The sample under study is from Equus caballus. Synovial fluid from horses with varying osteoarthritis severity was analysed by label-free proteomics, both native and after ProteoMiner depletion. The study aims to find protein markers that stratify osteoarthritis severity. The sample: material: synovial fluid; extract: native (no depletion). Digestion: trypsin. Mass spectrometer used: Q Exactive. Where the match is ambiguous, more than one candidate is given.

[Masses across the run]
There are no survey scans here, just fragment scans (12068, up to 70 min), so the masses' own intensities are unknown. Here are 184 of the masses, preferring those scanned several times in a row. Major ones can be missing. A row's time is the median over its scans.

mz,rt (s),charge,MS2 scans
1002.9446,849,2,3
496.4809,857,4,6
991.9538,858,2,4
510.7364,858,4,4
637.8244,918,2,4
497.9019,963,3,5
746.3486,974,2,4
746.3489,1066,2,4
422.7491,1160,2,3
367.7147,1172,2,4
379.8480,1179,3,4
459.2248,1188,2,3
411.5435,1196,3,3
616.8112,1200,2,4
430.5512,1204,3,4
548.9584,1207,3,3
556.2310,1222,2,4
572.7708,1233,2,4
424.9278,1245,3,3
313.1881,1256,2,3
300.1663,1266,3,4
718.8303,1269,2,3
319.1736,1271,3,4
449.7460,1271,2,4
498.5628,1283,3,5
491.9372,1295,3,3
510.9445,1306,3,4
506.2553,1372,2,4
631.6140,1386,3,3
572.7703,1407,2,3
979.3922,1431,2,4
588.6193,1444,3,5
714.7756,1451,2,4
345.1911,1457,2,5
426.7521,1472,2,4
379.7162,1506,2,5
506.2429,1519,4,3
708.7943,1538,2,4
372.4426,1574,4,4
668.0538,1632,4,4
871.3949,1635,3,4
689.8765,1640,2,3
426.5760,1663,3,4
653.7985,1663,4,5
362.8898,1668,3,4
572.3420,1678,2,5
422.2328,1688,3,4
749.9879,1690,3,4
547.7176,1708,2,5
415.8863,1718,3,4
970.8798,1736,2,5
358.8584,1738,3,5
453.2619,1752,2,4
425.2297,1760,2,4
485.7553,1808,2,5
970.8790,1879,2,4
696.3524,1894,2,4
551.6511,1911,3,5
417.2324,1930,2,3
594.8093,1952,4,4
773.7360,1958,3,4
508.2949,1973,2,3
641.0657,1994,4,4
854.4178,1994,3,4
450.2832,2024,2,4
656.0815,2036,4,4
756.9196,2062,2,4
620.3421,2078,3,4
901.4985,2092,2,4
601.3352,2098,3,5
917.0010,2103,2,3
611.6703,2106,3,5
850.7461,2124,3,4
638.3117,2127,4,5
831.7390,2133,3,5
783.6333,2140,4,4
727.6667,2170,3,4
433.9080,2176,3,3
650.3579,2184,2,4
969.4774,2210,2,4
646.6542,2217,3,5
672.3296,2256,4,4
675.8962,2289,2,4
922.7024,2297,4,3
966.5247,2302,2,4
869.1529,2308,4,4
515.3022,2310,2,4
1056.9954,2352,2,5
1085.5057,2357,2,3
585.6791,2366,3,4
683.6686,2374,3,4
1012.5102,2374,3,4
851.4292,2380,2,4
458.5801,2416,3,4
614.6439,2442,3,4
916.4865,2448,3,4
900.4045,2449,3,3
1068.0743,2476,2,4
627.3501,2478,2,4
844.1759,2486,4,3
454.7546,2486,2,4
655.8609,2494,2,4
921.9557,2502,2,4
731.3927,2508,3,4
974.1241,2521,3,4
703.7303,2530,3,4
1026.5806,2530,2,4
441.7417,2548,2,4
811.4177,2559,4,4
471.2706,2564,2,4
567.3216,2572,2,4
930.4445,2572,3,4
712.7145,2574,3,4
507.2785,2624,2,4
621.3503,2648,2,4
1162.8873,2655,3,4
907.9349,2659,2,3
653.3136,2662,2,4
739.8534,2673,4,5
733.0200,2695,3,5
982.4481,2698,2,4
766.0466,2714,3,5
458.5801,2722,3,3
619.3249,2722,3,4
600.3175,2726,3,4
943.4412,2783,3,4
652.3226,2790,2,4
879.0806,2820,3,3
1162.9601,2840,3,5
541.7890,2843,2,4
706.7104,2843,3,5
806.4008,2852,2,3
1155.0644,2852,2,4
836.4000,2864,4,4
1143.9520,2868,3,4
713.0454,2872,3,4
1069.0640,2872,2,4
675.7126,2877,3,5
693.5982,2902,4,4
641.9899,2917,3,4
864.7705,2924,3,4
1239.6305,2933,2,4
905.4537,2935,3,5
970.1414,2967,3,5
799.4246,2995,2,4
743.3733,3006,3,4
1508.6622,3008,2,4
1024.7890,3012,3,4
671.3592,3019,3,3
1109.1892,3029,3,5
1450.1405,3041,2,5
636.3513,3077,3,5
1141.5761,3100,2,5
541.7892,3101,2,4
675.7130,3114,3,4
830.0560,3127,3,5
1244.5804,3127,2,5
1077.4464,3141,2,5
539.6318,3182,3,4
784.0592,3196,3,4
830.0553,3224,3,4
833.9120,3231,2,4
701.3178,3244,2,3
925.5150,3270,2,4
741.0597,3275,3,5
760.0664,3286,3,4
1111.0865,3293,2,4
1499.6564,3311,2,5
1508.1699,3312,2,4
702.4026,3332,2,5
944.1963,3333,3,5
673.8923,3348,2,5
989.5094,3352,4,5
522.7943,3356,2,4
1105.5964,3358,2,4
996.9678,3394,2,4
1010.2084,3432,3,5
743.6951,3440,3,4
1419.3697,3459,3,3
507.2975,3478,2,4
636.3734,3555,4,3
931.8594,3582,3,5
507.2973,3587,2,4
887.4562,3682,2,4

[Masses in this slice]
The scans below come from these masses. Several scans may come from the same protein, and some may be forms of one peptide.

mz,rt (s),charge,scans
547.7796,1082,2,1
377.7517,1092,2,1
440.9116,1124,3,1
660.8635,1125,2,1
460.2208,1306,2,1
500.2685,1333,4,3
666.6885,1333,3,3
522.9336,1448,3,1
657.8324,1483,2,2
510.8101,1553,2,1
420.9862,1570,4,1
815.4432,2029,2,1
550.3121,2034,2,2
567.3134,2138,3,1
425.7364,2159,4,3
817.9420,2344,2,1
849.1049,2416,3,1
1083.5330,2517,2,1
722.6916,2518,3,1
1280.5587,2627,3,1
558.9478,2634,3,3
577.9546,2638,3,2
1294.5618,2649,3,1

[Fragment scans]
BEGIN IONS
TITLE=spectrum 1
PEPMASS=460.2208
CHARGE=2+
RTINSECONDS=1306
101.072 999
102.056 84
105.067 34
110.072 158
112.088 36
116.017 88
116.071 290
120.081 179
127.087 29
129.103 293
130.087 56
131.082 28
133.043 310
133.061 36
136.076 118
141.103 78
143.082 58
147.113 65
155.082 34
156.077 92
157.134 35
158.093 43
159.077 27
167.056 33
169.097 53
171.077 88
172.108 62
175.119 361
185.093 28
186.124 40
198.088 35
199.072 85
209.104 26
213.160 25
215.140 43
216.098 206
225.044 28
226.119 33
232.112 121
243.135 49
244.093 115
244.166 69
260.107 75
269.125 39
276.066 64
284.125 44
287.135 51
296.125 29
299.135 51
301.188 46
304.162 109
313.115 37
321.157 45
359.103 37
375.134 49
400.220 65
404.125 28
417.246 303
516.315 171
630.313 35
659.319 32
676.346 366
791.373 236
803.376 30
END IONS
Best hit: (cam)-ADC(cam)VLER
Assignment confidence: high, 85%
Not ruled out: something unlisted [very low, 15%]
Marked peaks:
| m/z | ion |
|---|---|
| 101.072 | a1 |
| 102.056 | E immonium |
| 112.088 | R-NH3 immonium |
| 133.043 | C(cam) immonium |
| 158.093 | y1-NH3 |
| 175.119 | y1 |
| 213.160 | internal VL |
| 215.140 | internal LE-CO |
| 216.098 | a2 |
| 232.112 | internal C(cam)V-CO |
| 243.135 | internal LE |
| 244.093 | b2 |
| 260.107 | internal C(cam)V |
| 276.066 | internal DC(cam) |
| 287.135 | y2-NH3 |
| 304.162 | y2 |
| 375.134 | internal DC(cam)V |
| 400.220 | y3-NH3 |
| 404.125 | b3 |
| 417.246 | y3 |
| 516.315 | y4 |
| 659.319 | y5-NH3 |
| 676.346 | y5 |
| 791.373 | y6 |

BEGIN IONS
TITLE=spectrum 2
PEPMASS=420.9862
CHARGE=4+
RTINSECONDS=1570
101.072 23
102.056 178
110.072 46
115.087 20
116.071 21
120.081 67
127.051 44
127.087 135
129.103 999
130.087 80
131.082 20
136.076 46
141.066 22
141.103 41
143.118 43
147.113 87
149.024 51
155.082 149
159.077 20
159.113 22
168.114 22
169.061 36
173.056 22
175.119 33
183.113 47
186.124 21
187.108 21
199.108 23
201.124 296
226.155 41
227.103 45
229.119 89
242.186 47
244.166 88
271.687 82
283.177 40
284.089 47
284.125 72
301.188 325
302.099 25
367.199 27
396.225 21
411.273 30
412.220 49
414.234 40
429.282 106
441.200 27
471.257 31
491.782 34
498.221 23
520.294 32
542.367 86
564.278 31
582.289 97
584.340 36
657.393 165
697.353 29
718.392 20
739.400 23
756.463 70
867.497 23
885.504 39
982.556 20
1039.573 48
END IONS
Best hit: VEGDLKGPEVDLKGPK
Assignment confidence: low, 50%
Not ruled out: VEGDLKGPEVDIKGPK [low, 50%]
The sequence fits with Ile and with Leu.
Marked peaks under the best match:
| m/z | ion |
|---|---|
| 102.056 | E immonium |
| 129.103 | y1-H2O |
| 130.087 | y1-NH3 |
| 147.113 | y1 |
| 201.124 | a2 |
| 226.155 | y2-H2O |
| 229.119 | b2 |
| 244.166 | y2 |
| 271.687 | y5(2+) |
| 283.177 | y3-H2O |
| 284.089 | internal EGD-H2O |
| 284.125 | internal GPE |
| 301.188 | y3 |
| 302.099 | internal EGD |
| 411.273 | y4-H2O |
| 412.220 | internal KGPE |
| 414.234 | internal GDLK |
| 429.282 | y4 |
| 441.200 | internal PEVD |
| 491.782 | y9(2+) |
| 520.294 | y10(2+) |
| 542.367 | y5 |
| 584.340 | y11(2+) |
| 657.393 | y6 |
| 718.392 | y14-NH3(2+) |
| 756.463 | y7 |
| 867.497 | y8-H2O |
| 885.504 | y8 |
| 982.556 | y9 |
| 1039.573 | y10 |

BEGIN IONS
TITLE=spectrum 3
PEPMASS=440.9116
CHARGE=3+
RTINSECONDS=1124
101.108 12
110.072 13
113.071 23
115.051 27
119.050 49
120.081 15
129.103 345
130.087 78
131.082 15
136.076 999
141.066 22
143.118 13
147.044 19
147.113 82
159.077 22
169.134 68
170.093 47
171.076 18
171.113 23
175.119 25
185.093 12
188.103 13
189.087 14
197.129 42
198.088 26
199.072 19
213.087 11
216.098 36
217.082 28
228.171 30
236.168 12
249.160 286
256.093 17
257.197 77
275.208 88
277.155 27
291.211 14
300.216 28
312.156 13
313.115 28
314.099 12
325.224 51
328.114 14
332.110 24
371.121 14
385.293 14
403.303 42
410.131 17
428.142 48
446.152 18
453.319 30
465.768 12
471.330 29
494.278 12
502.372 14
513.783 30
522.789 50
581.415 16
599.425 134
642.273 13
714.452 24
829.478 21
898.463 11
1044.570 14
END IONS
Best hit: YLGGTDDPVKKK
Assignment confidence: very high, 99%
Marked peaks:
| m/z | ion |
|---|---|
| 101.108 | K immonium |
| 115.051 | internal GG |
| 129.103 | y1-H2O |
| 130.087 | y1-NH3 |
| 131.082 | internal GT-CO |
| 136.076 | Y immonium |
| 141.066 | internal GT-H2O |
| 143.118 | internal LG-CO |
| 147.113 | y1 |
| 159.077 | internal GT |
| 169.134 | internal PV-CO |
| 171.113 | internal LG |
| 185.093 | internal DP-CO |
| 189.087 | internal TD-CO |
| 197.129 | internal PV |
| 198.088 | internal GGT-H2O |
| 199.072 | internal TD-H2O |
| 213.087 | internal DP |
| 216.098 | internal GGT |
| 217.082 | internal TD |
| 228.171 | internal VK |
| 249.160 | a2 |
| 257.197 | y2-H2O |
| 275.208 | y2 |
| 277.155 | b2 |
| 300.216 | y5(2+) |
| 312.156 | internal DPV |
| 314.099 | internal TDD-H2O |
| 325.224 | internal PVK |
| 328.114 | internal DDP |
| 332.110 | internal TDD |
| 385.293 | y3-H2O |
| 403.303 | y3 |
| 453.319 | internal PVKK |
| 465.768 | y8(2+) |
| 494.278 | y9(2+) |
| 502.372 | y4 |
| 513.783 | y10-H2O(2+) |
| 522.789 | y10(2+) |
| 599.425 | y5 |
| 714.452 | y6 |
| 829.478 | y7 |
| 1044.570 | y10 |

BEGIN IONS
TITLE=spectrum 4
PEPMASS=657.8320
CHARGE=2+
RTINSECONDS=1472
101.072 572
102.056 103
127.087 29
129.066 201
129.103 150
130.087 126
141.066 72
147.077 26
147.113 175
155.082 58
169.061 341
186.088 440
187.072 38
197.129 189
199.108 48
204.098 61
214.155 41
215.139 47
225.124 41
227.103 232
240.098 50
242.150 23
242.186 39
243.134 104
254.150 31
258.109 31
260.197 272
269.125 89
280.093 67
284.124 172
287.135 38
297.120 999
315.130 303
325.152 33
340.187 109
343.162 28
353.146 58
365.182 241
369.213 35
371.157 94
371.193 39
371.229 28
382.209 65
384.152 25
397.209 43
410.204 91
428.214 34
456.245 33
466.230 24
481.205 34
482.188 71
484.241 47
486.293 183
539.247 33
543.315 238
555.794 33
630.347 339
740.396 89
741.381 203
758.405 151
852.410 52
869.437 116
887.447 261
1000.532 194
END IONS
Best hit: EGQLEQSGPELK
Assignment confidence: very high, 99%
Marked peaks:
| m/z | ion |
|---|---|
| 101.072 | Q immonium |
| 102.056 | a1 |
| 127.087 | internal GP-CO |
| 129.103 | y1-H2O |
| 130.087 | y1-NH3 |
| 147.113 | y1 |
| 155.082 | internal GP |
| 169.061 | b2-H2O |
| 186.088 | internal GQ |
| 187.072 | b2 |
| 199.108 | internal PE-CO |
| 214.155 | internal QL-CO |
| 215.139 | internal LE-CO |
| 225.124 | internal LE-H2O |
| 227.103 | internal PE |
| 240.098 | internal EQ-H2O |
| 242.150 | internal QL |
| 242.186 | y2-H2O |
| 243.134 | internal LE |
| 258.109 | internal EQ |
| 260.197 | y2 |
| 284.124 | internal GPE |
| 287.135 | a3 |
| 297.120 | b3-H2O |
| 315.130 | b3 |
| 340.187 | internal PEL |
| 371.157 | internal SGPE |
| 371.193 | y7-NH3(2+) |
| 371.229 | y3-H2O |
| 397.209 | internal GPEL |
| 410.204 | b4-H2O |
| 428.214 | b4 |
| 486.293 | y4 |
| 539.247 | b5-H2O |
| 543.315 | y5 |
| 555.794 | y10-H2O(2+) |
| 630.347 | y6 |
| 740.396 | y7-H2O |
| 741.381 | y7-NH3 |
| 758.405 | y7 |
| 869.437 | y8-H2O |
| 887.447 | y8 |
| 1000.532 | y9 |

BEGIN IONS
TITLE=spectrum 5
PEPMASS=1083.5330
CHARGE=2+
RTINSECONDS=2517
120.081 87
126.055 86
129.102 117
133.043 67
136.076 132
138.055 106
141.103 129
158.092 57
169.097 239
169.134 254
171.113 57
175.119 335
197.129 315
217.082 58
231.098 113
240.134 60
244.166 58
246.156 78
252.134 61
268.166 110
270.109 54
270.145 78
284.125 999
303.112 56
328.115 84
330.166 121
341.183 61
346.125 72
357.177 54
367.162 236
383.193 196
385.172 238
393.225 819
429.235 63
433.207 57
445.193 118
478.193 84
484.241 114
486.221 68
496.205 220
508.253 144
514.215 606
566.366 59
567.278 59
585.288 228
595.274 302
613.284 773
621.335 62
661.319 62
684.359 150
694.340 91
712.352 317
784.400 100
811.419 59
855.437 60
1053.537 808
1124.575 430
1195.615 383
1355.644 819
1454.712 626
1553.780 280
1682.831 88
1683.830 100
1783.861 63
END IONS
Best hit: VPADTEVVC(cam)AAPTAYIDFAR
Assignment confidence: very high, 99%
Marked peaks:
| m/z | ion |
|---|---|
| 120.081 | F immonium |
| 133.043 | C(cam) immonium |
| 136.076 | Y immonium |
| 141.103 | internal PA-CO |
| 158.092 | y1-NH3 |
| 169.097 | internal PA |
| 169.134 | a2 |
| 175.119 | y1 |
| 197.129 | b2 |
| 217.082 | internal DT |
| 231.098 | internal TE |
| 240.134 | internal AAP |
| 246.156 | y2 |
| 252.134 | internal APT-H2O |
| 268.166 | b3 |
| 270.145 | internal APT |
| 284.125 | internal PAD |
| 303.112 | internal C(cam)AA |
| 328.115 | internal DTE-H2O |
| 330.166 | internal TEV |
| 341.183 | internal AAPT |
| 346.125 | internal DTE |
| 383.193 | b4 |
| 385.172 | internal PADT |
| 393.225 | y3 |
| 429.235 | internal TEVV |
| 433.207 | internal PTAY |
| 445.193 | internal DTEV |
| 484.241 | b5 |
| 508.253 | y4 |
| 514.215 | internal PADTE |
| 585.288 | a6 |
| 595.274 | b6-H2O |
| 613.284 | b6 |
| 621.335 | y5 |
| 661.319 | internal PTAYID |
| 684.359 | a7 |
| 694.340 | b7-H2O |
| 712.352 | b7 |
| 784.400 | y6 |
| 811.419 | b8 |
| 855.437 | y7 |
| 1053.537 | y9 |
| 1124.575 | y10 |
| 1195.615 | y11 |
| 1355.644 | y12 |
| 1454.712 | y13 |
| 1553.780 | y14 |
| 1682.831 | y15 |
| 1683.830 | y15 iso1 |
| 1783.861 | y16 |

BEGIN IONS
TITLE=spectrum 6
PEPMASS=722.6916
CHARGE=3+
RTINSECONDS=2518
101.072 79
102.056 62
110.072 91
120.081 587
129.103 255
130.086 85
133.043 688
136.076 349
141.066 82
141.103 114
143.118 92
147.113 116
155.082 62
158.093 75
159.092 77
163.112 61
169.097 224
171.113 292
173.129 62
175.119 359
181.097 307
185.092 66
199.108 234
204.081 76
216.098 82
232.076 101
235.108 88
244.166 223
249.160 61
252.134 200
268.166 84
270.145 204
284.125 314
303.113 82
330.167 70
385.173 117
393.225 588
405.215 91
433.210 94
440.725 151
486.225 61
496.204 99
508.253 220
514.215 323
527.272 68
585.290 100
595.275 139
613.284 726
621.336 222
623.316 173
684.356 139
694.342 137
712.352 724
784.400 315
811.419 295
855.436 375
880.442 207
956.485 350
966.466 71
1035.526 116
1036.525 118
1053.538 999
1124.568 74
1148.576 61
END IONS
Same neutral mass as scan 5, in a different charge state and at about the same time. Recurring here: scan 5's y1, y3, y4, y5, y6, y7, y9 and y10.
Best hit: VPADTEVVC(cam)AAPTAYIDFAR
Assignment confidence: very high, 99%
Marked peaks:
| m/z | ion |
|---|---|
| 102.056 | E immonium |
| 120.081 | F immonium |
| 133.043 | C(cam) immonium |
| 136.076 | Y immonium |
| 141.103 | internal PA-CO |
| 158.093 | y1-NH3 |
| 169.097 | internal PA |
| 171.113 | internal PT-CO |
| 175.119 | y1 |
| 181.097 | internal PT-H2O |
| 199.108 | internal PT |
| 204.081 | internal C(cam)A-CO |
| 232.076 | internal C(cam)A |
| 235.108 | internal AY |
| 252.134 | internal APT-H2O |
| 268.166 | b3 |
| 270.145 | internal APT |
| 284.125 | internal PAD |
| 303.113 | internal C(cam)AA |
| 330.167 | internal TEV |
| 385.173 | internal PADT |
| 393.225 | y3 |
| 433.210 | internal PTAY |
| 508.253 | y4 |
| 514.215 | internal PADTE |
| 527.272 | y9(2+) |
| 585.290 | a6 |
| 595.275 | b6-H2O |
| 613.284 | b6 |
| 621.336 | y5 |
| 684.356 | a7 |
| 694.342 | b7-H2O |
| 712.352 | b7 |
| 784.400 | y6 |
| 811.419 | b8 |
| 855.436 | y7 |
| 956.485 | y8 |
| 1035.526 | y9-H2O |
| 1036.525 | y9-H2O iso1 |
| 1053.538 | y9 |
| 1124.568 | y10 |

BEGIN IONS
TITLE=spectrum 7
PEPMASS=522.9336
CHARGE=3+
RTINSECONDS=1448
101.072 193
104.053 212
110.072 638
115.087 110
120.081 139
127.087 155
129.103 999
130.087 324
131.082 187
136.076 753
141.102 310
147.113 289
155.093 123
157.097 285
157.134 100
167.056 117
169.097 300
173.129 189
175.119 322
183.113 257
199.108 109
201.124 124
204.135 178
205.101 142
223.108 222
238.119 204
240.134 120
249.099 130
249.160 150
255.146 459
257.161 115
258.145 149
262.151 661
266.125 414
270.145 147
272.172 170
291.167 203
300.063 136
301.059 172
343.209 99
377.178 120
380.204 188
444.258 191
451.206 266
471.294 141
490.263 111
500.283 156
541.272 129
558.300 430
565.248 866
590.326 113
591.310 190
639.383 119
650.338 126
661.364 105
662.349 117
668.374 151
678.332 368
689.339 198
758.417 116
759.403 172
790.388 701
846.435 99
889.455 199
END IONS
Best hit: HQGQNLVTMNTAPR
Assignment confidence: very high, 99%
Marked peaks:
| m/z | ion |
|---|---|
| 101.072 | Q immonium |
| 104.053 | M immonium |
| 110.072 | H immonium |
| 175.119 | y1 |
| 249.099 | b2-NH3 |
| 255.146 | y2-NH3 |
| 266.125 | b2 |
| 270.145 | internal TAP |
| 272.172 | y2 |
| 343.209 | y3 |
| 444.258 | y4 |
| 451.206 | b4 |
| 541.272 | y5-NH3 |
| 558.300 | y5 |
| 565.248 | b5 |
| 650.338 | a6 |
| 678.332 | b6 |
| 689.339 | y6 |
| 790.388 | y7 |
| 889.455 | y8 |

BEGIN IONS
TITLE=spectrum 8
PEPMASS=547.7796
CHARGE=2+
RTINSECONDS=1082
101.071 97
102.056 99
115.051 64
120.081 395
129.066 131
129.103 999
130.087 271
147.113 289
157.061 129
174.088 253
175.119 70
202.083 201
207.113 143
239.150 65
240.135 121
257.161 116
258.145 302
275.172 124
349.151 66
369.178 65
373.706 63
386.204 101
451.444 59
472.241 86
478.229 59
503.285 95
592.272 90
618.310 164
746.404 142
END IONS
Best hit: NSFKDVEQK
Assignment confidence: very high, 99%
Marked peaks:
| m/z | ion |
|---|---|
| 101.071 | Q immonium |
| 102.056 | E immonium |
| 120.081 | F immonium |
| 129.103 | y1-H2O |
| 130.087 | y1-NH3 |
| 147.113 | y1 |
| 174.088 | a2 |
| 202.083 | b2 |
| 257.161 | y2-H2O |
| 258.145 | y2-NH3 |
| 275.172 | y2 |
| 349.151 | b3 |
| 373.706 | y6(2+) |
| 386.204 | y3-H2O |
| 472.241 | internal KDVE |
| 478.229 | internal SFKD |
| 503.285 | y4 |
| 592.272 | b5 |
| 618.310 | y5 |
| 746.404 | y6 |

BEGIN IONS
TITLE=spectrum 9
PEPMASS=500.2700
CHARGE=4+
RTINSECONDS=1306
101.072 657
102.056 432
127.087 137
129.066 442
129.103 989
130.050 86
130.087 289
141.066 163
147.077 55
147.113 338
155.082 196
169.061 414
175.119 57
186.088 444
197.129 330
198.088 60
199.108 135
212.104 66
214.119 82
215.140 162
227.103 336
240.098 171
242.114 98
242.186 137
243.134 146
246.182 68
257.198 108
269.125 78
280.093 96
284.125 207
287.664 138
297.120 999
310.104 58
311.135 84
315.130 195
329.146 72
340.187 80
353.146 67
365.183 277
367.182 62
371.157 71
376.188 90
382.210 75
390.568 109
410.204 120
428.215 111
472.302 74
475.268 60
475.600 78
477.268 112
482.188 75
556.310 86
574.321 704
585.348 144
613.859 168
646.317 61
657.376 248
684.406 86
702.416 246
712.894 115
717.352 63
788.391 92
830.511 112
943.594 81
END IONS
Against scan 4, this peptide measures about 683.40 Da heavier. Recurring here: scan 4's b3, b4 and y1. Moved by the same mass: that scan's y2 to 943.594 (y9 here).
Best hit: EGQLEQSGPELKKPGSSVK
Assignment confidence: very high, 99%
Marked peaks:
| m/z | ion |
|---|---|
| 101.072 | Q immonium |
| 102.056 | a1 |
| 127.087 | internal GP-CO |
| 129.103 | y1-H2O |
| 130.087 | y1-NH3 |
| 147.113 | y1 |
| 155.082 | internal GP |
| 169.061 | b2-H2O |
| 186.088 | internal GQ |
| 199.108 | internal PE-CO |
| 215.140 | internal LE-CO |
| 227.103 | internal PE |
| 242.114 | internal SGP |
| 242.186 | internal LK |
| 243.134 | internal LE |
| 246.182 | y2 |
| 257.198 | internal KK |
| 284.125 | internal GPE |
| 287.664 | y6(2+) |
| 297.120 | b3-H2O |
| 315.130 | b3 |
| 329.146 | internal PGSS |
| 340.187 | internal PEL |
| 371.157 | internal SGPE |
| 390.568 | y11(3+) |
| 410.204 | b4-H2O |
| 428.215 | b4 |
| 472.302 | y9(2+) |
| 477.268 | y5 |
| 556.310 | y6-H2O |
| 574.321 | y6 |
| 585.348 | y11(2+) |
| 613.859 | y12(2+) |
| 657.376 | y13(2+) |
| 684.406 | y7-H2O |
| 702.416 | y7 |
| 712.894 | y14-NH3(2+) |
| 830.511 | y8 |
| 943.594 | y9 |

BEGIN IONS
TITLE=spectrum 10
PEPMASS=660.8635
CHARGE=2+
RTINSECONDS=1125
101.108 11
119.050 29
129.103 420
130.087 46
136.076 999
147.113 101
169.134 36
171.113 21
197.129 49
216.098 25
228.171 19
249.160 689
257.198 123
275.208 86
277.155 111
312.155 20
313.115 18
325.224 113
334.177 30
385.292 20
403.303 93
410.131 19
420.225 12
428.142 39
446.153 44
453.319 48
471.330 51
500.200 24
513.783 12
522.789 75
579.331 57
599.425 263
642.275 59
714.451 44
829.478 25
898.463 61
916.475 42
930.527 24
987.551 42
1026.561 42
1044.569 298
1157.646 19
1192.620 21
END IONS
Same neutral mass as scan 3, in a different charge state and at about the same time. Shared peaks include scan 3's y1, y2, y3, y5, y6, y7, y10 and y10(2+).
Best hit: YLGGTDDPVKKK
Assignment confidence: very high, 99%
Marked peaks:
| m/z | ion |
|---|---|
| 101.108 | K immonium |
| 129.103 | y1-H2O |
| 130.087 | y1-NH3 |
| 136.076 | Y immonium |
| 147.113 | y1 |
| 169.134 | internal PV-CO |
| 171.113 | internal LG |
| 197.129 | internal PV |
| 216.098 | internal GGT |
| 228.171 | internal VK |
| 249.160 | a2 |
| 257.198 | y2-H2O |
| 275.208 | y2 |
| 277.155 | b2 |
| 312.155 | internal DPV |
| 325.224 | internal PVK |
| 334.177 | b3 |
| 385.292 | y3-H2O |
| 403.303 | y3 |
| 453.319 | internal PVKK |
| 513.783 | y10-H2O(2+) |
| 522.789 | y10(2+) |
| 579.331 | y11(2+) |
| 599.425 | y5 |
| 714.451 | y6 |
| 829.478 | y7 |
| 930.527 | y8 |
| 987.551 | y9 |
| 1026.561 | y10-H2O |
| 1044.569 | y10 |
| 1157.646 | y11 |

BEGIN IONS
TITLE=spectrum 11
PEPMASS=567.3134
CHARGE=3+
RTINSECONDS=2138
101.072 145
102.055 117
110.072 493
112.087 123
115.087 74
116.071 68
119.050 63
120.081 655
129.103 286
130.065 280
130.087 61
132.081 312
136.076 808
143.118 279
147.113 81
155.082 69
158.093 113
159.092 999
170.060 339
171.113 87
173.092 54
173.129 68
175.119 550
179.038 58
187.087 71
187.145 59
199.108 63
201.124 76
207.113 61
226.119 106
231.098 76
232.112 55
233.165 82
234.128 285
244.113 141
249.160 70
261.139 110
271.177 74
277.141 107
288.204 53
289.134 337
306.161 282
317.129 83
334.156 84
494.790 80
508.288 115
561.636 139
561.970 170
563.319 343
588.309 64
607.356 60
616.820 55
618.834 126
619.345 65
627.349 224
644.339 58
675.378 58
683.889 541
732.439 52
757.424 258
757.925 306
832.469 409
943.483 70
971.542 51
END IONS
Best hit: WFLQHRPQVGYIR
Assignment confidence: very high, 99%
Marked peaks:
| m/z | ion |
|---|---|
| 101.072 | Q immonium |
| 110.072 | H immonium |
| 112.087 | R-NH3 immonium |
| 120.081 | F immonium |
| 136.076 | Y immonium |
| 158.093 | y1-NH3 |
| 159.092 | W immonium |
| 175.119 | y1 |
| 226.119 | internal PQ |
| 271.177 | y2-NH3 |
| 288.204 | y2 |
| 306.161 | a2 |
| 334.156 | b2 |
| 494.790 | y8(2+) |
| 508.288 | y4 |
| 561.636 | precursor-NH3(3+) |
| 561.970 | precursor-NH3(3+) iso1 |
| 563.319 | y9(2+) |
| 588.309 | b9-NH3(2+) |
| 607.356 | y5 |
| 616.820 | b10-NH3(2+) |
| 618.834 | y10-NH3(2+) |
| 627.349 | y10(2+) |
| 675.378 | y11-NH3(2+) |
| 683.889 | y11(2+) |
| 757.424 | y12(2+) |
| 757.925 | y12(2+) iso1 |
| 832.469 | y7 |
| 971.542 | y8-NH3 |

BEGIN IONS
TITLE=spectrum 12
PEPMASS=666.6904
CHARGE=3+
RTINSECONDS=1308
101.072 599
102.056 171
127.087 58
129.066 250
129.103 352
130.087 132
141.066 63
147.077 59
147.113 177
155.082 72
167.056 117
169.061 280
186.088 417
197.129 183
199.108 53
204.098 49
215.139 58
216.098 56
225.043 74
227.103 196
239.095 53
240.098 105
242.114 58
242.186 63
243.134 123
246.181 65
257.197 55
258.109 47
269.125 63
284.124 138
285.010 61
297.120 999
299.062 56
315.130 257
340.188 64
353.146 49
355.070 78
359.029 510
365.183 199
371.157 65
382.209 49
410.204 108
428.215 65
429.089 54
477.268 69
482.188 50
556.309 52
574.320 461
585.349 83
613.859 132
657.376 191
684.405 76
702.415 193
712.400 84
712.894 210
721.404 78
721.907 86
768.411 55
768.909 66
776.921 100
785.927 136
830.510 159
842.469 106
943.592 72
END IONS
Same neutral mass as scan 9, in a different charge state and at about the same time. The peaks in common include scan 9's y5, y6, y7, y8, y9, y11(2+), y12(2+) and y13(2+).
Best hit: EGQLEQSGPELKKPGSSVK
Assignment confidence: very high, 99%
Marked peaks:
| m/z | ion |
|---|---|
| 101.072 | Q immonium |
| 102.056 | a1 |
| 127.087 | internal GP-CO |
| 129.103 | y1-H2O |
| 130.087 | y1-NH3 |
| 147.113 | y1 |
| 155.082 | internal GP |
| 169.061 | b2-H2O |
| 186.088 | internal GQ |
| 199.108 | internal PE-CO |
| 215.139 | internal LE-CO |
| 216.098 | internal QS |
| 227.103 | internal PE |
| 240.098 | internal EQ-H2O |
| 242.114 | internal SGP |
| 242.186 | internal LK |
| 243.134 | internal LE |
| 246.181 | y2 |
| 257.197 | internal KK |
| 258.109 | internal EQ |
| 284.124 | internal GPE |
| 297.120 | b3-H2O |
| 315.130 | b3 |
| 340.188 | internal PEL |
| 371.157 | internal SGPE |
| 410.204 | b4-H2O |
| 428.215 | b4 |
| 477.268 | y5 |
| 556.309 | y6-H2O |
| 574.320 | y6 |
| 585.349 | y11(2+) |
| 613.859 | y12(2+) |
| 657.376 | y13(2+) |
| 684.405 | y7-H2O |
| 702.415 | y7 |
| 712.400 | y14-H2O(2+) |
| 712.894 | y14-NH3(2+) |
| 721.404 | y14(2+) |
| 721.907 | y14(2+) iso1 |
| 776.921 | y15-H2O(2+) |
| 785.927 | y15(2+) |
| 830.510 | y8 |
| 842.469 | y16(2+) |
| 943.592 | y9 |

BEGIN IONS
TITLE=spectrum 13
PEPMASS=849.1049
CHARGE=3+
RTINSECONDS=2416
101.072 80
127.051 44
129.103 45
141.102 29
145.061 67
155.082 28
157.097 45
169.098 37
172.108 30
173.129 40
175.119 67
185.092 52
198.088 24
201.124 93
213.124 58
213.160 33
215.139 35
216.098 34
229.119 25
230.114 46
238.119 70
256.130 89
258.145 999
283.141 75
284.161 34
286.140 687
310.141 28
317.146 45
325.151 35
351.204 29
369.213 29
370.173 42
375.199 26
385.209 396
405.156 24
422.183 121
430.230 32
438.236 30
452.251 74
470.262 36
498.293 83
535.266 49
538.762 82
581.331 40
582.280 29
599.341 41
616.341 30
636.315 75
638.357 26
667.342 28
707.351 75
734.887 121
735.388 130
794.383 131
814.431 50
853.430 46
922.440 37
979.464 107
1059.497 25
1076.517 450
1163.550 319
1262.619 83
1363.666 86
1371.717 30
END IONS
Best hit: GDIVLTQSPASLTVSPGQSATISC(cam)R
Assignment confidence: very high, 99%
Marked peaks:
| m/z | ion |
|---|---|
| 101.072 | Q immonium |
| 141.102 | internal PA-CO |
| 145.061 | a2 |
| 155.082 | internal PG |
| 157.097 | internal SP-CO |
| 169.098 | internal PA |
| 173.129 | internal SL-CO |
| 175.119 | y1 |
| 185.092 | internal SP |
| 198.088 | internal QS-H2O |
| 201.124 | internal SL |
| 213.160 | internal IV |
| 215.139 | internal LT |
| 216.098 | internal QS |
| 229.119 | internal DI |
| 230.114 | internal TQ |
| 238.119 | internal SPA-H2O |
| 256.130 | internal SPA |
| 258.145 | a3 |
| 283.141 | internal PGQ |
| 284.161 | internal VSP |
| 286.140 | b3 |
| 317.146 | internal TQS |
| 369.213 | internal PASL |
| 370.173 | internal SPGQ |
| 385.209 | b4 |
| 405.156 | y3-NH3 |
| 422.183 | y3 |
| 430.230 | internal LTQS |
| 470.262 | internal PASLT |
| 498.293 | b5 |
| 535.266 | y4 |
| 538.762 | y10(2+) |
| 581.331 | b6-H2O |
| 582.280 | y11(2+) |
| 599.341 | b6 |
| 636.315 | y5 |
| 707.351 | y6 |
| 794.383 | y7 |
| 814.431 | b8 |
| 922.440 | y8 |
| 979.464 | y9 |
| 1059.497 | y10-NH3 |
| 1076.517 | y10 |
| 1163.550 | y11 |
| 1262.619 | y12 |
| 1363.666 | y13 |

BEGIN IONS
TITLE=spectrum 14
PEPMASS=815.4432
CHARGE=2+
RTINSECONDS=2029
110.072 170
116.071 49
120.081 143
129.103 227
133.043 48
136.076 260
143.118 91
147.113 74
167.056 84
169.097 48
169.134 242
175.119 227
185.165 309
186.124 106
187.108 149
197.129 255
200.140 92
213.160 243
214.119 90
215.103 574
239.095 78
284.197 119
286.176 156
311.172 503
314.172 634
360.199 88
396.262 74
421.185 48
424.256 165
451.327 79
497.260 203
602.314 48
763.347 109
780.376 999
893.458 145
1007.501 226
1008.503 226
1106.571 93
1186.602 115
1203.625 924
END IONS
Best hit: VDVLPVNLPGEHGQR
Assignment confidence: very high, 99%
Marked peaks:
| m/z | ion |
|---|---|
| 110.072 | H immonium |
| 169.134 | internal PV-CO |
| 175.119 | y1 |
| 185.165 | internal VL-CO |
| 186.124 | internal VN-CO |
| 187.108 | a2 |
| 197.129 | internal PV |
| 213.160 | internal VL |
| 214.119 | internal VN |
| 215.103 | b2 |
| 286.176 | a3 |
| 311.172 | internal PVN |
| 314.172 | b3 |
| 360.199 | y3 |
| 421.185 | internal PGEH |
| 424.256 | internal LPVN |
| 497.260 | y4 |
| 602.314 | y11(2+) |
| 763.347 | y7-NH3 |
| 780.376 | y7 |
| 893.458 | y8 |
| 1007.501 | y9 |
| 1008.503 | y9 iso1 |
| 1106.571 | y10 |
| 1186.602 | y11-NH3 |
| 1203.625 | y11 |

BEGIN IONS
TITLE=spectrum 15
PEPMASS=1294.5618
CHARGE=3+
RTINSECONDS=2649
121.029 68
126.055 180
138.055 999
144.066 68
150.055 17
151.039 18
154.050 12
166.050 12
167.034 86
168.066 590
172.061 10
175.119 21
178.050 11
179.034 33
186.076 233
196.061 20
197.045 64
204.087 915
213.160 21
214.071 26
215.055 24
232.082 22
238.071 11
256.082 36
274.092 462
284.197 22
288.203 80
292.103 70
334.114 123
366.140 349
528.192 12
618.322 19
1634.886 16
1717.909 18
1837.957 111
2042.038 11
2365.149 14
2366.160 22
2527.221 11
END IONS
Best hit: VLAITYLN(HexNAc5Hex4NeuAc2)ESQDLR with an M+1 precursor
Assignment confidence: high, 90%
Marked peaks:
| m/z | ion |
|---|---|
| 138.055 | HexNAc fragment |
| 144.066 | HexNAc fragment |
| 168.066 | HexNAc-2H2O |
| 175.119 | y1 |
| 186.076 | HexNAc-H2O |
| 204.087 | HexNAc |
| 213.160 | b2 |
| 274.092 | NeuAc-H2O |
| 284.197 | b3 |
| 288.203 | y2 |
| 292.103 | NeuAc |
| 366.140 | HexHexNAc |
| 528.192 | Hex2HexNAc |
| 618.322 | y5 |
| 1634.886 | Y0 |
| 1837.957 | Y1 |
| 2365.149 | Y4 |
| 2366.160 | Y4 iso1 |

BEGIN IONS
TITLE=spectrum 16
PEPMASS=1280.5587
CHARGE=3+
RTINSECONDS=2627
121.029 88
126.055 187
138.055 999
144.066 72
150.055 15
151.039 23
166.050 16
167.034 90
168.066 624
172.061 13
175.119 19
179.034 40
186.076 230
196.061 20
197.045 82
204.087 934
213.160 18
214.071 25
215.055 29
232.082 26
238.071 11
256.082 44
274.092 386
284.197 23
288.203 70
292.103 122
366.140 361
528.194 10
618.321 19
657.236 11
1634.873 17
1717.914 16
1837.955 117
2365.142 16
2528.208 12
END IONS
Best hit: VLAITYLN(HexNAc4Hex5NeuAc2)ESQDLR
Assignment confidence: high, 90%
Marked peaks:
| m/z | ion |
|---|---|
| 138.055 | HexNAc fragment |
| 144.066 | HexNAc fragment |
| 168.066 | HexNAc-2H2O |
| 175.119 | y1 |
| 186.076 | HexNAc-H2O |
| 204.087 | HexNAc |
| 213.160 | b2 |
| 274.092 | NeuAc-H2O |
| 284.197 | b3 |
| 288.203 | y2 |
| 292.103 | NeuAc |
| 366.140 | HexHexNAc |
| 528.194 | Hex2HexNAc |
| 618.321 | y5 |
| 657.236 | HexHexNAcNeuAc |
| 1634.873 | Y0 |
| 1837.955 | Y1 |
| 2365.142 | Y4 |

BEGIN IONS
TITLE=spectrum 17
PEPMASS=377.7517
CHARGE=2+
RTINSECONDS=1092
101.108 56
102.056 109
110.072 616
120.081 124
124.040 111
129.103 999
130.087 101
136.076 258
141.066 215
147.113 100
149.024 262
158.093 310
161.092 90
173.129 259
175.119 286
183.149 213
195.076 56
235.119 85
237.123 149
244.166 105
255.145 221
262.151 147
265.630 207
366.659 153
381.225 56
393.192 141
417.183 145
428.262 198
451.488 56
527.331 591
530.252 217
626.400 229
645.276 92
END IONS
Best hit: KVVGVPR
Assignment confidence: low, 55%
Not ruled out: KVAALPR [low, 40%]
The fragments do not clearly separate these candidates.
Marked peaks under the best match:
| m/z | ion |
|---|---|
| 101.108 | a1 |
| 158.093 | y1-NH3 |
| 175.119 | y1 |
| 255.145 | y2-NH3 |
| 428.262 | y4 |
| 527.331 | y5 |
| 626.400 | y6 |

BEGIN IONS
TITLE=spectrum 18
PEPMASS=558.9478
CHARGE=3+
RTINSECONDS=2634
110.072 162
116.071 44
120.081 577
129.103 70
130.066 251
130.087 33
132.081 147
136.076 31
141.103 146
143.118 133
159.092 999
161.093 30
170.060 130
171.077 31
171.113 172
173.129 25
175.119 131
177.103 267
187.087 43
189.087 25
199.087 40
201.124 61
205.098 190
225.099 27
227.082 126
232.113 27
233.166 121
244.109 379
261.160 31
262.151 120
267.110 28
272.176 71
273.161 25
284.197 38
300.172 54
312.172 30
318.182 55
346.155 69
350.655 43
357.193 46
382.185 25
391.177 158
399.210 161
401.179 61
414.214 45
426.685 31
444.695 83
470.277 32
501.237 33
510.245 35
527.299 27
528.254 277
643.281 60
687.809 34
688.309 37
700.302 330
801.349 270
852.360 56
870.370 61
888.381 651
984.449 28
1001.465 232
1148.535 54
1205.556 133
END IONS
Best hit: LGIWGFLSTGDEHSR
Assignment confidence: very high, 99%
Marked peaks:
| m/z | ion |
|---|---|
| 110.072 | H immonium |
| 120.081 | F immonium |
| 143.118 | a2 |
| 159.092 | W immonium |
| 161.093 | internal ST-CO |
| 171.077 | internal ST-H2O |
| 171.113 | b2 |
| 173.129 | internal LS-CO |
| 175.119 | y1 |
| 177.103 | internal GF-CO |
| 189.087 | internal ST |
| 201.124 | internal LS |
| 205.098 | internal GF |
| 225.099 | internal HS |
| 233.166 | internal FL-CO |
| 244.109 | internal WG |
| 261.160 | internal FL |
| 262.151 | y2 |
| 267.110 | internal EH |
| 272.176 | internal IW-CO |
| 284.197 | b3 |
| 300.172 | internal IW |
| 318.182 | internal GFL |
| 350.655 | y6(2+) |
| 357.193 | internal GIW |
| 382.185 | y3-NH3 |
| 391.177 | internal WGF |
| 399.210 | y3 |
| 401.179 | y7(2+) |
| 414.214 | internal GIWG |
| 444.695 | y8(2+) |
| 470.277 | b4 |
| 501.237 | y9(2+) |
| 510.245 | y4-H2O |
| 527.299 | b5 |
| 528.254 | y4 |
| 643.281 | y5 |
| 687.809 | y12-NH3(2+) |
| 688.309 | y12-NH3(2+) iso1 |
| 700.302 | y6 |
| 801.349 | y7 |
| 870.370 | y8-H2O |
| 888.381 | y8 |
| 984.449 | y9-NH3 |
| 1001.465 | y9 |
| 1148.535 | y10 |
| 1205.556 | y11 |

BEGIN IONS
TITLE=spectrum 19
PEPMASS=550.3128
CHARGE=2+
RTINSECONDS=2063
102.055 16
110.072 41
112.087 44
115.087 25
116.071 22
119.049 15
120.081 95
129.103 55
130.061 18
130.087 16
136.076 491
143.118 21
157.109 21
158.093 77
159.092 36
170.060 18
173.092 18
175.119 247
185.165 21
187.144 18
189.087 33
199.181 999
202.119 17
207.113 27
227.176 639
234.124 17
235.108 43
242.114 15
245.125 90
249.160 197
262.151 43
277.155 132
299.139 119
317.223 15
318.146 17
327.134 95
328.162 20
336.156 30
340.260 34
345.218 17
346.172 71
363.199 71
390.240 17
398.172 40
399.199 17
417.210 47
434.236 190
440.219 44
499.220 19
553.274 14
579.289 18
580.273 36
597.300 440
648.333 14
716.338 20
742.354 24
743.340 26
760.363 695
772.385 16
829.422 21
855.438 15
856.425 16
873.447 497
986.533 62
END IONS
Best hit: LLIYYATSR
Assignment confidence: very high, 99%
Marked peaks:
| m/z | ion |
|---|---|
| 112.087 | R-NH3 immonium |
| 136.076 | Y immonium |
| 157.109 | y1-H2O |
| 158.093 | y1-NH3 |
| 173.092 | internal AT |
| 175.119 | y1 |
| 189.087 | internal TS |
| 199.181 | a2 |
| 207.113 | internal YA-CO |
| 227.176 | b2 |
| 235.108 | internal YA |
| 245.125 | y2-NH3 |
| 249.160 | internal IY-CO |
| 262.151 | y2 |
| 277.155 | internal IY |
| 299.139 | internal YY-CO |
| 318.146 | internal YAT-H2O |
| 327.134 | internal YY |
| 336.156 | internal YAT |
| 340.260 | b3 |
| 346.172 | y3-NH3 |
| 363.199 | y3 |
| 390.240 | internal LIY |
| 398.172 | internal YYA |
| 417.210 | y4-NH3 |
| 434.236 | y4 |
| 440.219 | internal IYY |
| 499.220 | internal YYAT |
| 579.289 | y5-H2O |
| 580.273 | y5-NH3 |
| 597.300 | y5 |
| 742.354 | y6-H2O |
| 743.340 | y6-NH3 |
| 760.363 | y6 |
| 855.438 | y7-H2O |
| 856.425 | y7-NH3 |
| 873.447 | y7 |
| 986.533 | y8 |

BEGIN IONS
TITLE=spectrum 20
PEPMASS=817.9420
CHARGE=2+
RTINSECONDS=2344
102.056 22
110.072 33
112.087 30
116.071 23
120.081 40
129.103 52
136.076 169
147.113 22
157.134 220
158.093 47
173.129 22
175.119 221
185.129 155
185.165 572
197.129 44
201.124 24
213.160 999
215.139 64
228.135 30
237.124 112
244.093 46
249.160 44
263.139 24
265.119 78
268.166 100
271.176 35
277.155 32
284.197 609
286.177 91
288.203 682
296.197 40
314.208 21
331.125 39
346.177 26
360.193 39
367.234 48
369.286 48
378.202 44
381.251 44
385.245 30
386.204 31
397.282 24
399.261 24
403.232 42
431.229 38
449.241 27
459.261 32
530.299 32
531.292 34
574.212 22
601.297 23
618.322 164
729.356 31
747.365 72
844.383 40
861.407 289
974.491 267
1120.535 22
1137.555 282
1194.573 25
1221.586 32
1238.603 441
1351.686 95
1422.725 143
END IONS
Best hit: VLAITYLNESQDLR
Assignment confidence: very high, 99%
Marked peaks:
| m/z | ion |
|---|---|
| 102.056 | E immonium |
| 112.087 | R-NH3 immonium |
| 136.076 | Y immonium |
| 157.134 | internal LA-CO |
| 158.093 | y1-NH3 |
| 175.119 | y1 |
| 185.129 | internal LA |
| 185.165 | a2 |
| 197.129 | internal IT-H2O |
| 213.160 | b2 |
| 215.139 | internal IT |
| 228.135 | internal LN |
| 237.124 | internal TY-CO |
| 244.093 | internal NE |
| 249.160 | internal YL-CO |
| 265.119 | internal TY |
| 268.166 | internal AIT-H2O |
| 271.176 | y2-NH3 |
| 277.155 | internal YL |
| 284.197 | b3 |
| 286.177 | internal AIT |
| 288.203 | y2 |
| 331.125 | internal NES |
| 360.193 | internal ITY-H2O |
| 369.286 | a4 |
| 378.202 | internal ITY |
| 386.204 | y3-NH3 |
| 397.282 | b4 |
| 399.261 | internal LAIT |
| 403.232 | y3 |
| 449.241 | internal AITY |
| 531.292 | y4 |
| 601.297 | y5-NH3 |
| 618.322 | y5 |
| 729.356 | y6-H2O |
| 747.365 | y6 |
| 844.383 | y7-NH3 |
| 861.407 | y7 |
| 974.491 | y8 |
| 1120.535 | y9-NH3 |
| 1137.555 | y9 |
| 1221.586 | y10-NH3 |
| 1238.603 | y10 |
| 1351.686 | y11 |
| 1422.725 | y12 |

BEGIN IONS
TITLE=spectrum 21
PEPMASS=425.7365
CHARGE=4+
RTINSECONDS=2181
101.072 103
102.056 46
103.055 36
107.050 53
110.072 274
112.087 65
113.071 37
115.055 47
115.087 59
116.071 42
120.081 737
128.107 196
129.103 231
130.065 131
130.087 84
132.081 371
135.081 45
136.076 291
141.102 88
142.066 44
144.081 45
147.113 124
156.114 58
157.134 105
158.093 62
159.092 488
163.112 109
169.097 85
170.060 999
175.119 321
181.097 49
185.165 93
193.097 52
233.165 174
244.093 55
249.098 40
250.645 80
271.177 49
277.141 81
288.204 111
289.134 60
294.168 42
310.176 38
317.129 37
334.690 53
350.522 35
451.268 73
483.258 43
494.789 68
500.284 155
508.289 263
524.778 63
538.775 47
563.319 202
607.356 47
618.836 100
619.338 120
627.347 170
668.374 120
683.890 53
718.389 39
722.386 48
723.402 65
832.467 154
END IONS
The same neutral mass as scan 11, in a different charge state. Shared peaks include scan 11's y2, y4, y5, y7, y8(2+), y9(2+), y10(2+) and y11(2+).
Best hit: WFLQHRPQVGYIR
Assignment confidence: very high, 99%
Marked peaks:
| m/z | ion |
|---|---|
| 101.072 | Q immonium |
| 110.072 | H immonium |
| 112.087 | R-NH3 immonium |
| 120.081 | F immonium |
| 136.076 | Y immonium |
| 158.093 | y1-NH3 |
| 159.092 | W immonium |
| 175.119 | y1 |
| 271.177 | y2-NH3 |
| 288.204 | y2 |
| 294.168 | internal HR |
| 451.268 | y3 |
| 483.258 | b7(2+) |
| 494.789 | y8(2+) |
| 508.289 | y4 |
| 538.775 | b8-NH3(2+) |
| 563.319 | y9(2+) |
| 607.356 | y5 |
| 618.836 | y10-NH3(2+) |
| 619.338 | y10-NH3(2+) iso1 |
| 627.347 | y10(2+) |
| 683.890 | y11(2+) |
| 718.389 | y6-NH3 |
| 832.467 | y7 |

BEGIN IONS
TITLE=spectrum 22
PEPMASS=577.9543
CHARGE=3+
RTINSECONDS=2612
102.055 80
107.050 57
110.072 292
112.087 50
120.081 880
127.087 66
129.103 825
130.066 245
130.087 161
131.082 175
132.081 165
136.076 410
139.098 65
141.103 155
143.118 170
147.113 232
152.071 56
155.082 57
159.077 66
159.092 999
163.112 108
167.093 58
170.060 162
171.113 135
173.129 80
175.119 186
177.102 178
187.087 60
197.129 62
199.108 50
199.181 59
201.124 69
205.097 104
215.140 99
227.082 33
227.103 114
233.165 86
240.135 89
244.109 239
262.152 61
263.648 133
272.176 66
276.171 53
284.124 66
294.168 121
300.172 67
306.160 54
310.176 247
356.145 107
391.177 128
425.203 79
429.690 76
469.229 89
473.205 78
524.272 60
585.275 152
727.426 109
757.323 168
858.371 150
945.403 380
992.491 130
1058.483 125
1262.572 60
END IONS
Compared with scan 18, this peptide measures about 57.02 Da heavier. The peaks in common include scan 18's b2, y1 and y2. Shifted by that mass, divided by the ion's charge: scan 18's y4 to 585.275, y6 to 757.323, y7 to 858.371, y7(2+) to 429.690, y8 to 945.403.
Best hit: LGIWGFLSTGDEH(cam)SR
Assignment confidence: low, 60%
Not ruled out: LGIWGFLSTGDE(cam)HSR [very low, 15%]; something unlisted [very low, 25%]
Same sequence; the site is what is uncertain.
Marked peaks under the best match:
| m/z | ion |
|---|---|
| 102.055 | E immonium |
| 110.072 | H immonium |
| 112.087 | R-NH3 immonium |
| 120.081 | F immonium |
| 143.118 | a2 |
| 159.092 | W immonium |
| 171.113 | b2 |
| 175.119 | y1 |
| 262.152 | y2 |
| 391.177 | internal WGF |
| 429.690 | y7(2+) |
| 473.205 | y8(2+) |
| 585.275 | y4 |
| 757.323 | y6 |
| 858.371 | y7 |
| 945.403 | y8 |
| 1058.483 | y9 |
| 1262.572 | y11 |

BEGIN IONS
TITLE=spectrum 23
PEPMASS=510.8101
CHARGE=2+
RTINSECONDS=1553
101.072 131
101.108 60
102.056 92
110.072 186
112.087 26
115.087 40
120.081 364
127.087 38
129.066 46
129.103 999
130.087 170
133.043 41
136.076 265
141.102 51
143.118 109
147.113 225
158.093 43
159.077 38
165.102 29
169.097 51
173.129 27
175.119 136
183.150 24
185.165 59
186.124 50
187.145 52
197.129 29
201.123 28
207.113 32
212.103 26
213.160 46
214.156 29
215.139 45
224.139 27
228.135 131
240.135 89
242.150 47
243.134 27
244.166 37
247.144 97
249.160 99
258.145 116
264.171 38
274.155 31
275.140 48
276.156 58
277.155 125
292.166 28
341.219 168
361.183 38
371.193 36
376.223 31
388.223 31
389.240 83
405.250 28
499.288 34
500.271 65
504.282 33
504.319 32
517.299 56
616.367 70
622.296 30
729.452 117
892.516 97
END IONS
Best hit: KYLVQLEK
Assignment confidence: very high, 99%
Marked peaks:
| m/z | ion |
|---|---|
| 101.072 | Q immonium |
| 101.108 | a1 |
| 102.056 | E immonium |
| 129.103 | y1-H2O |
| 130.087 | y1-NH3 |
| 136.076 | Y immonium |
| 147.113 | y1 |
| 258.145 | y2-H2O |
| 264.171 | a2 |
| 274.155 | b2-H2O |
| 275.140 | b2-NH3 |
| 276.156 | y2 |
| 292.166 | b2 |
| 341.219 | internal LVQ |
| 371.193 | internal QLE |
| 376.223 | internal YLV |
| 388.223 | b3-NH3 |
| 389.240 | y3 |
| 405.250 | b3 |
| 499.288 | y4-H2O |
| 500.271 | y4-NH3 |
| 504.282 | internal YLVQ |
| 504.319 | b4 |
| 517.299 | y4 |
| 616.367 | y5 |
| 729.452 | y6 |
| 892.516 | y7 |

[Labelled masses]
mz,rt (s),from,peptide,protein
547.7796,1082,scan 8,NSFKDVEQK,GBP1
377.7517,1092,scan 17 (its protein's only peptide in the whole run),KVVGVPR (uncertain),"IGFBP4, if the peptide is right (rests on one peptide)"
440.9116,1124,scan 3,YLGGTDDPVKKK,Carboxylic ester hydrolase (A0A9L0SFT5) (or a close relative)
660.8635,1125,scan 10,YLGGTDDPVKKK,Carboxylic ester hydrolase (A0A9L0SFT5) (or a close relative)
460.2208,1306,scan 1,(cam)-ADC(cam)VLER,COMP
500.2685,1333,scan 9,EGQLEQSGPELKKPGSSVK,Ig-like domain-containing protein (A0A3Q2HIK4)
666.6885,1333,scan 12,EGQLEQSGPELKKPGSSVK,Ig-like domain-containing protein (A0A3Q2HIK4)
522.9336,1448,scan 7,HQGQNLVTMNTAPR,G6PC1
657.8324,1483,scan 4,EGQLEQSGPELK,Ig-like domain-containing protein (A0A3Q2HIK4)
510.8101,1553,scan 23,KYLVQLEK,GBP1
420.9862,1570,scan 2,VEGDLKGPEVDLKGPK (I or L uncertain),AHNAK
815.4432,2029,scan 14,VDVLPVNLPGEHGQR,FN1
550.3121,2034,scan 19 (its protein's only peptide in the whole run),LLIYYATSR,IGL (rests on one peptide)
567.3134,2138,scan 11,WFLQHRPQVGYIR,THBS4
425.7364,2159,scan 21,WFLQHRPQVGYIR,THBS4
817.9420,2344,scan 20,VLAITYLNESQDLR,hrg
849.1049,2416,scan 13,GDIVLTQSPASLTVSPGQSATISC(cam)R,Ig-like domain-containing protein (F6TED1)
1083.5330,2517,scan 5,VPADTEVVC(cam)AAPTAYIDFAR,TPI1
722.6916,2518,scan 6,VPADTEVVC(cam)AAPTAYIDFAR,TPI1
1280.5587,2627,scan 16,VLAITYLN(HexNAc4Hex5NeuAc2)ESQDLR,hrg
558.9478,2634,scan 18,LGIWGFLSTGDEHSR,Carboxylic ester hydrolase (A0A9L0SFT5)
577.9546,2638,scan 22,LGIWGFLSTGDEH(cam)SR (uncertain),"Carboxylic ester hydrolase (A0A9L0SFT5), if the peptide is right"
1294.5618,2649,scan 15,VLAITYLN(HexNAc5Hex4NeuAc2)ESQDLR with an M+1 precursor,hrg

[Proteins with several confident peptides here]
- Scans 3, 10 and 18: 2 peptides of Carboxylic ester hydrolase (LOC100050685, A0A9L0SFT5). These scans cover residues 173-187 and 389-400 of its 550 residues. 1 of the peptides could also come from a close relative. Scan 22 may belong here too.
- Scans 4, 9 and 12: 2 peptides of Ig-like domain-containing protein (A0A3Q2HIK4). These scans cover residues 20-38 of its 120 residues.
- Scans 8 and 23: 2 peptides of Guanylate binding protein 1 (GBP1, F7D8W6). These scans cover residues 243-250 and 369-377 of its 594 residues.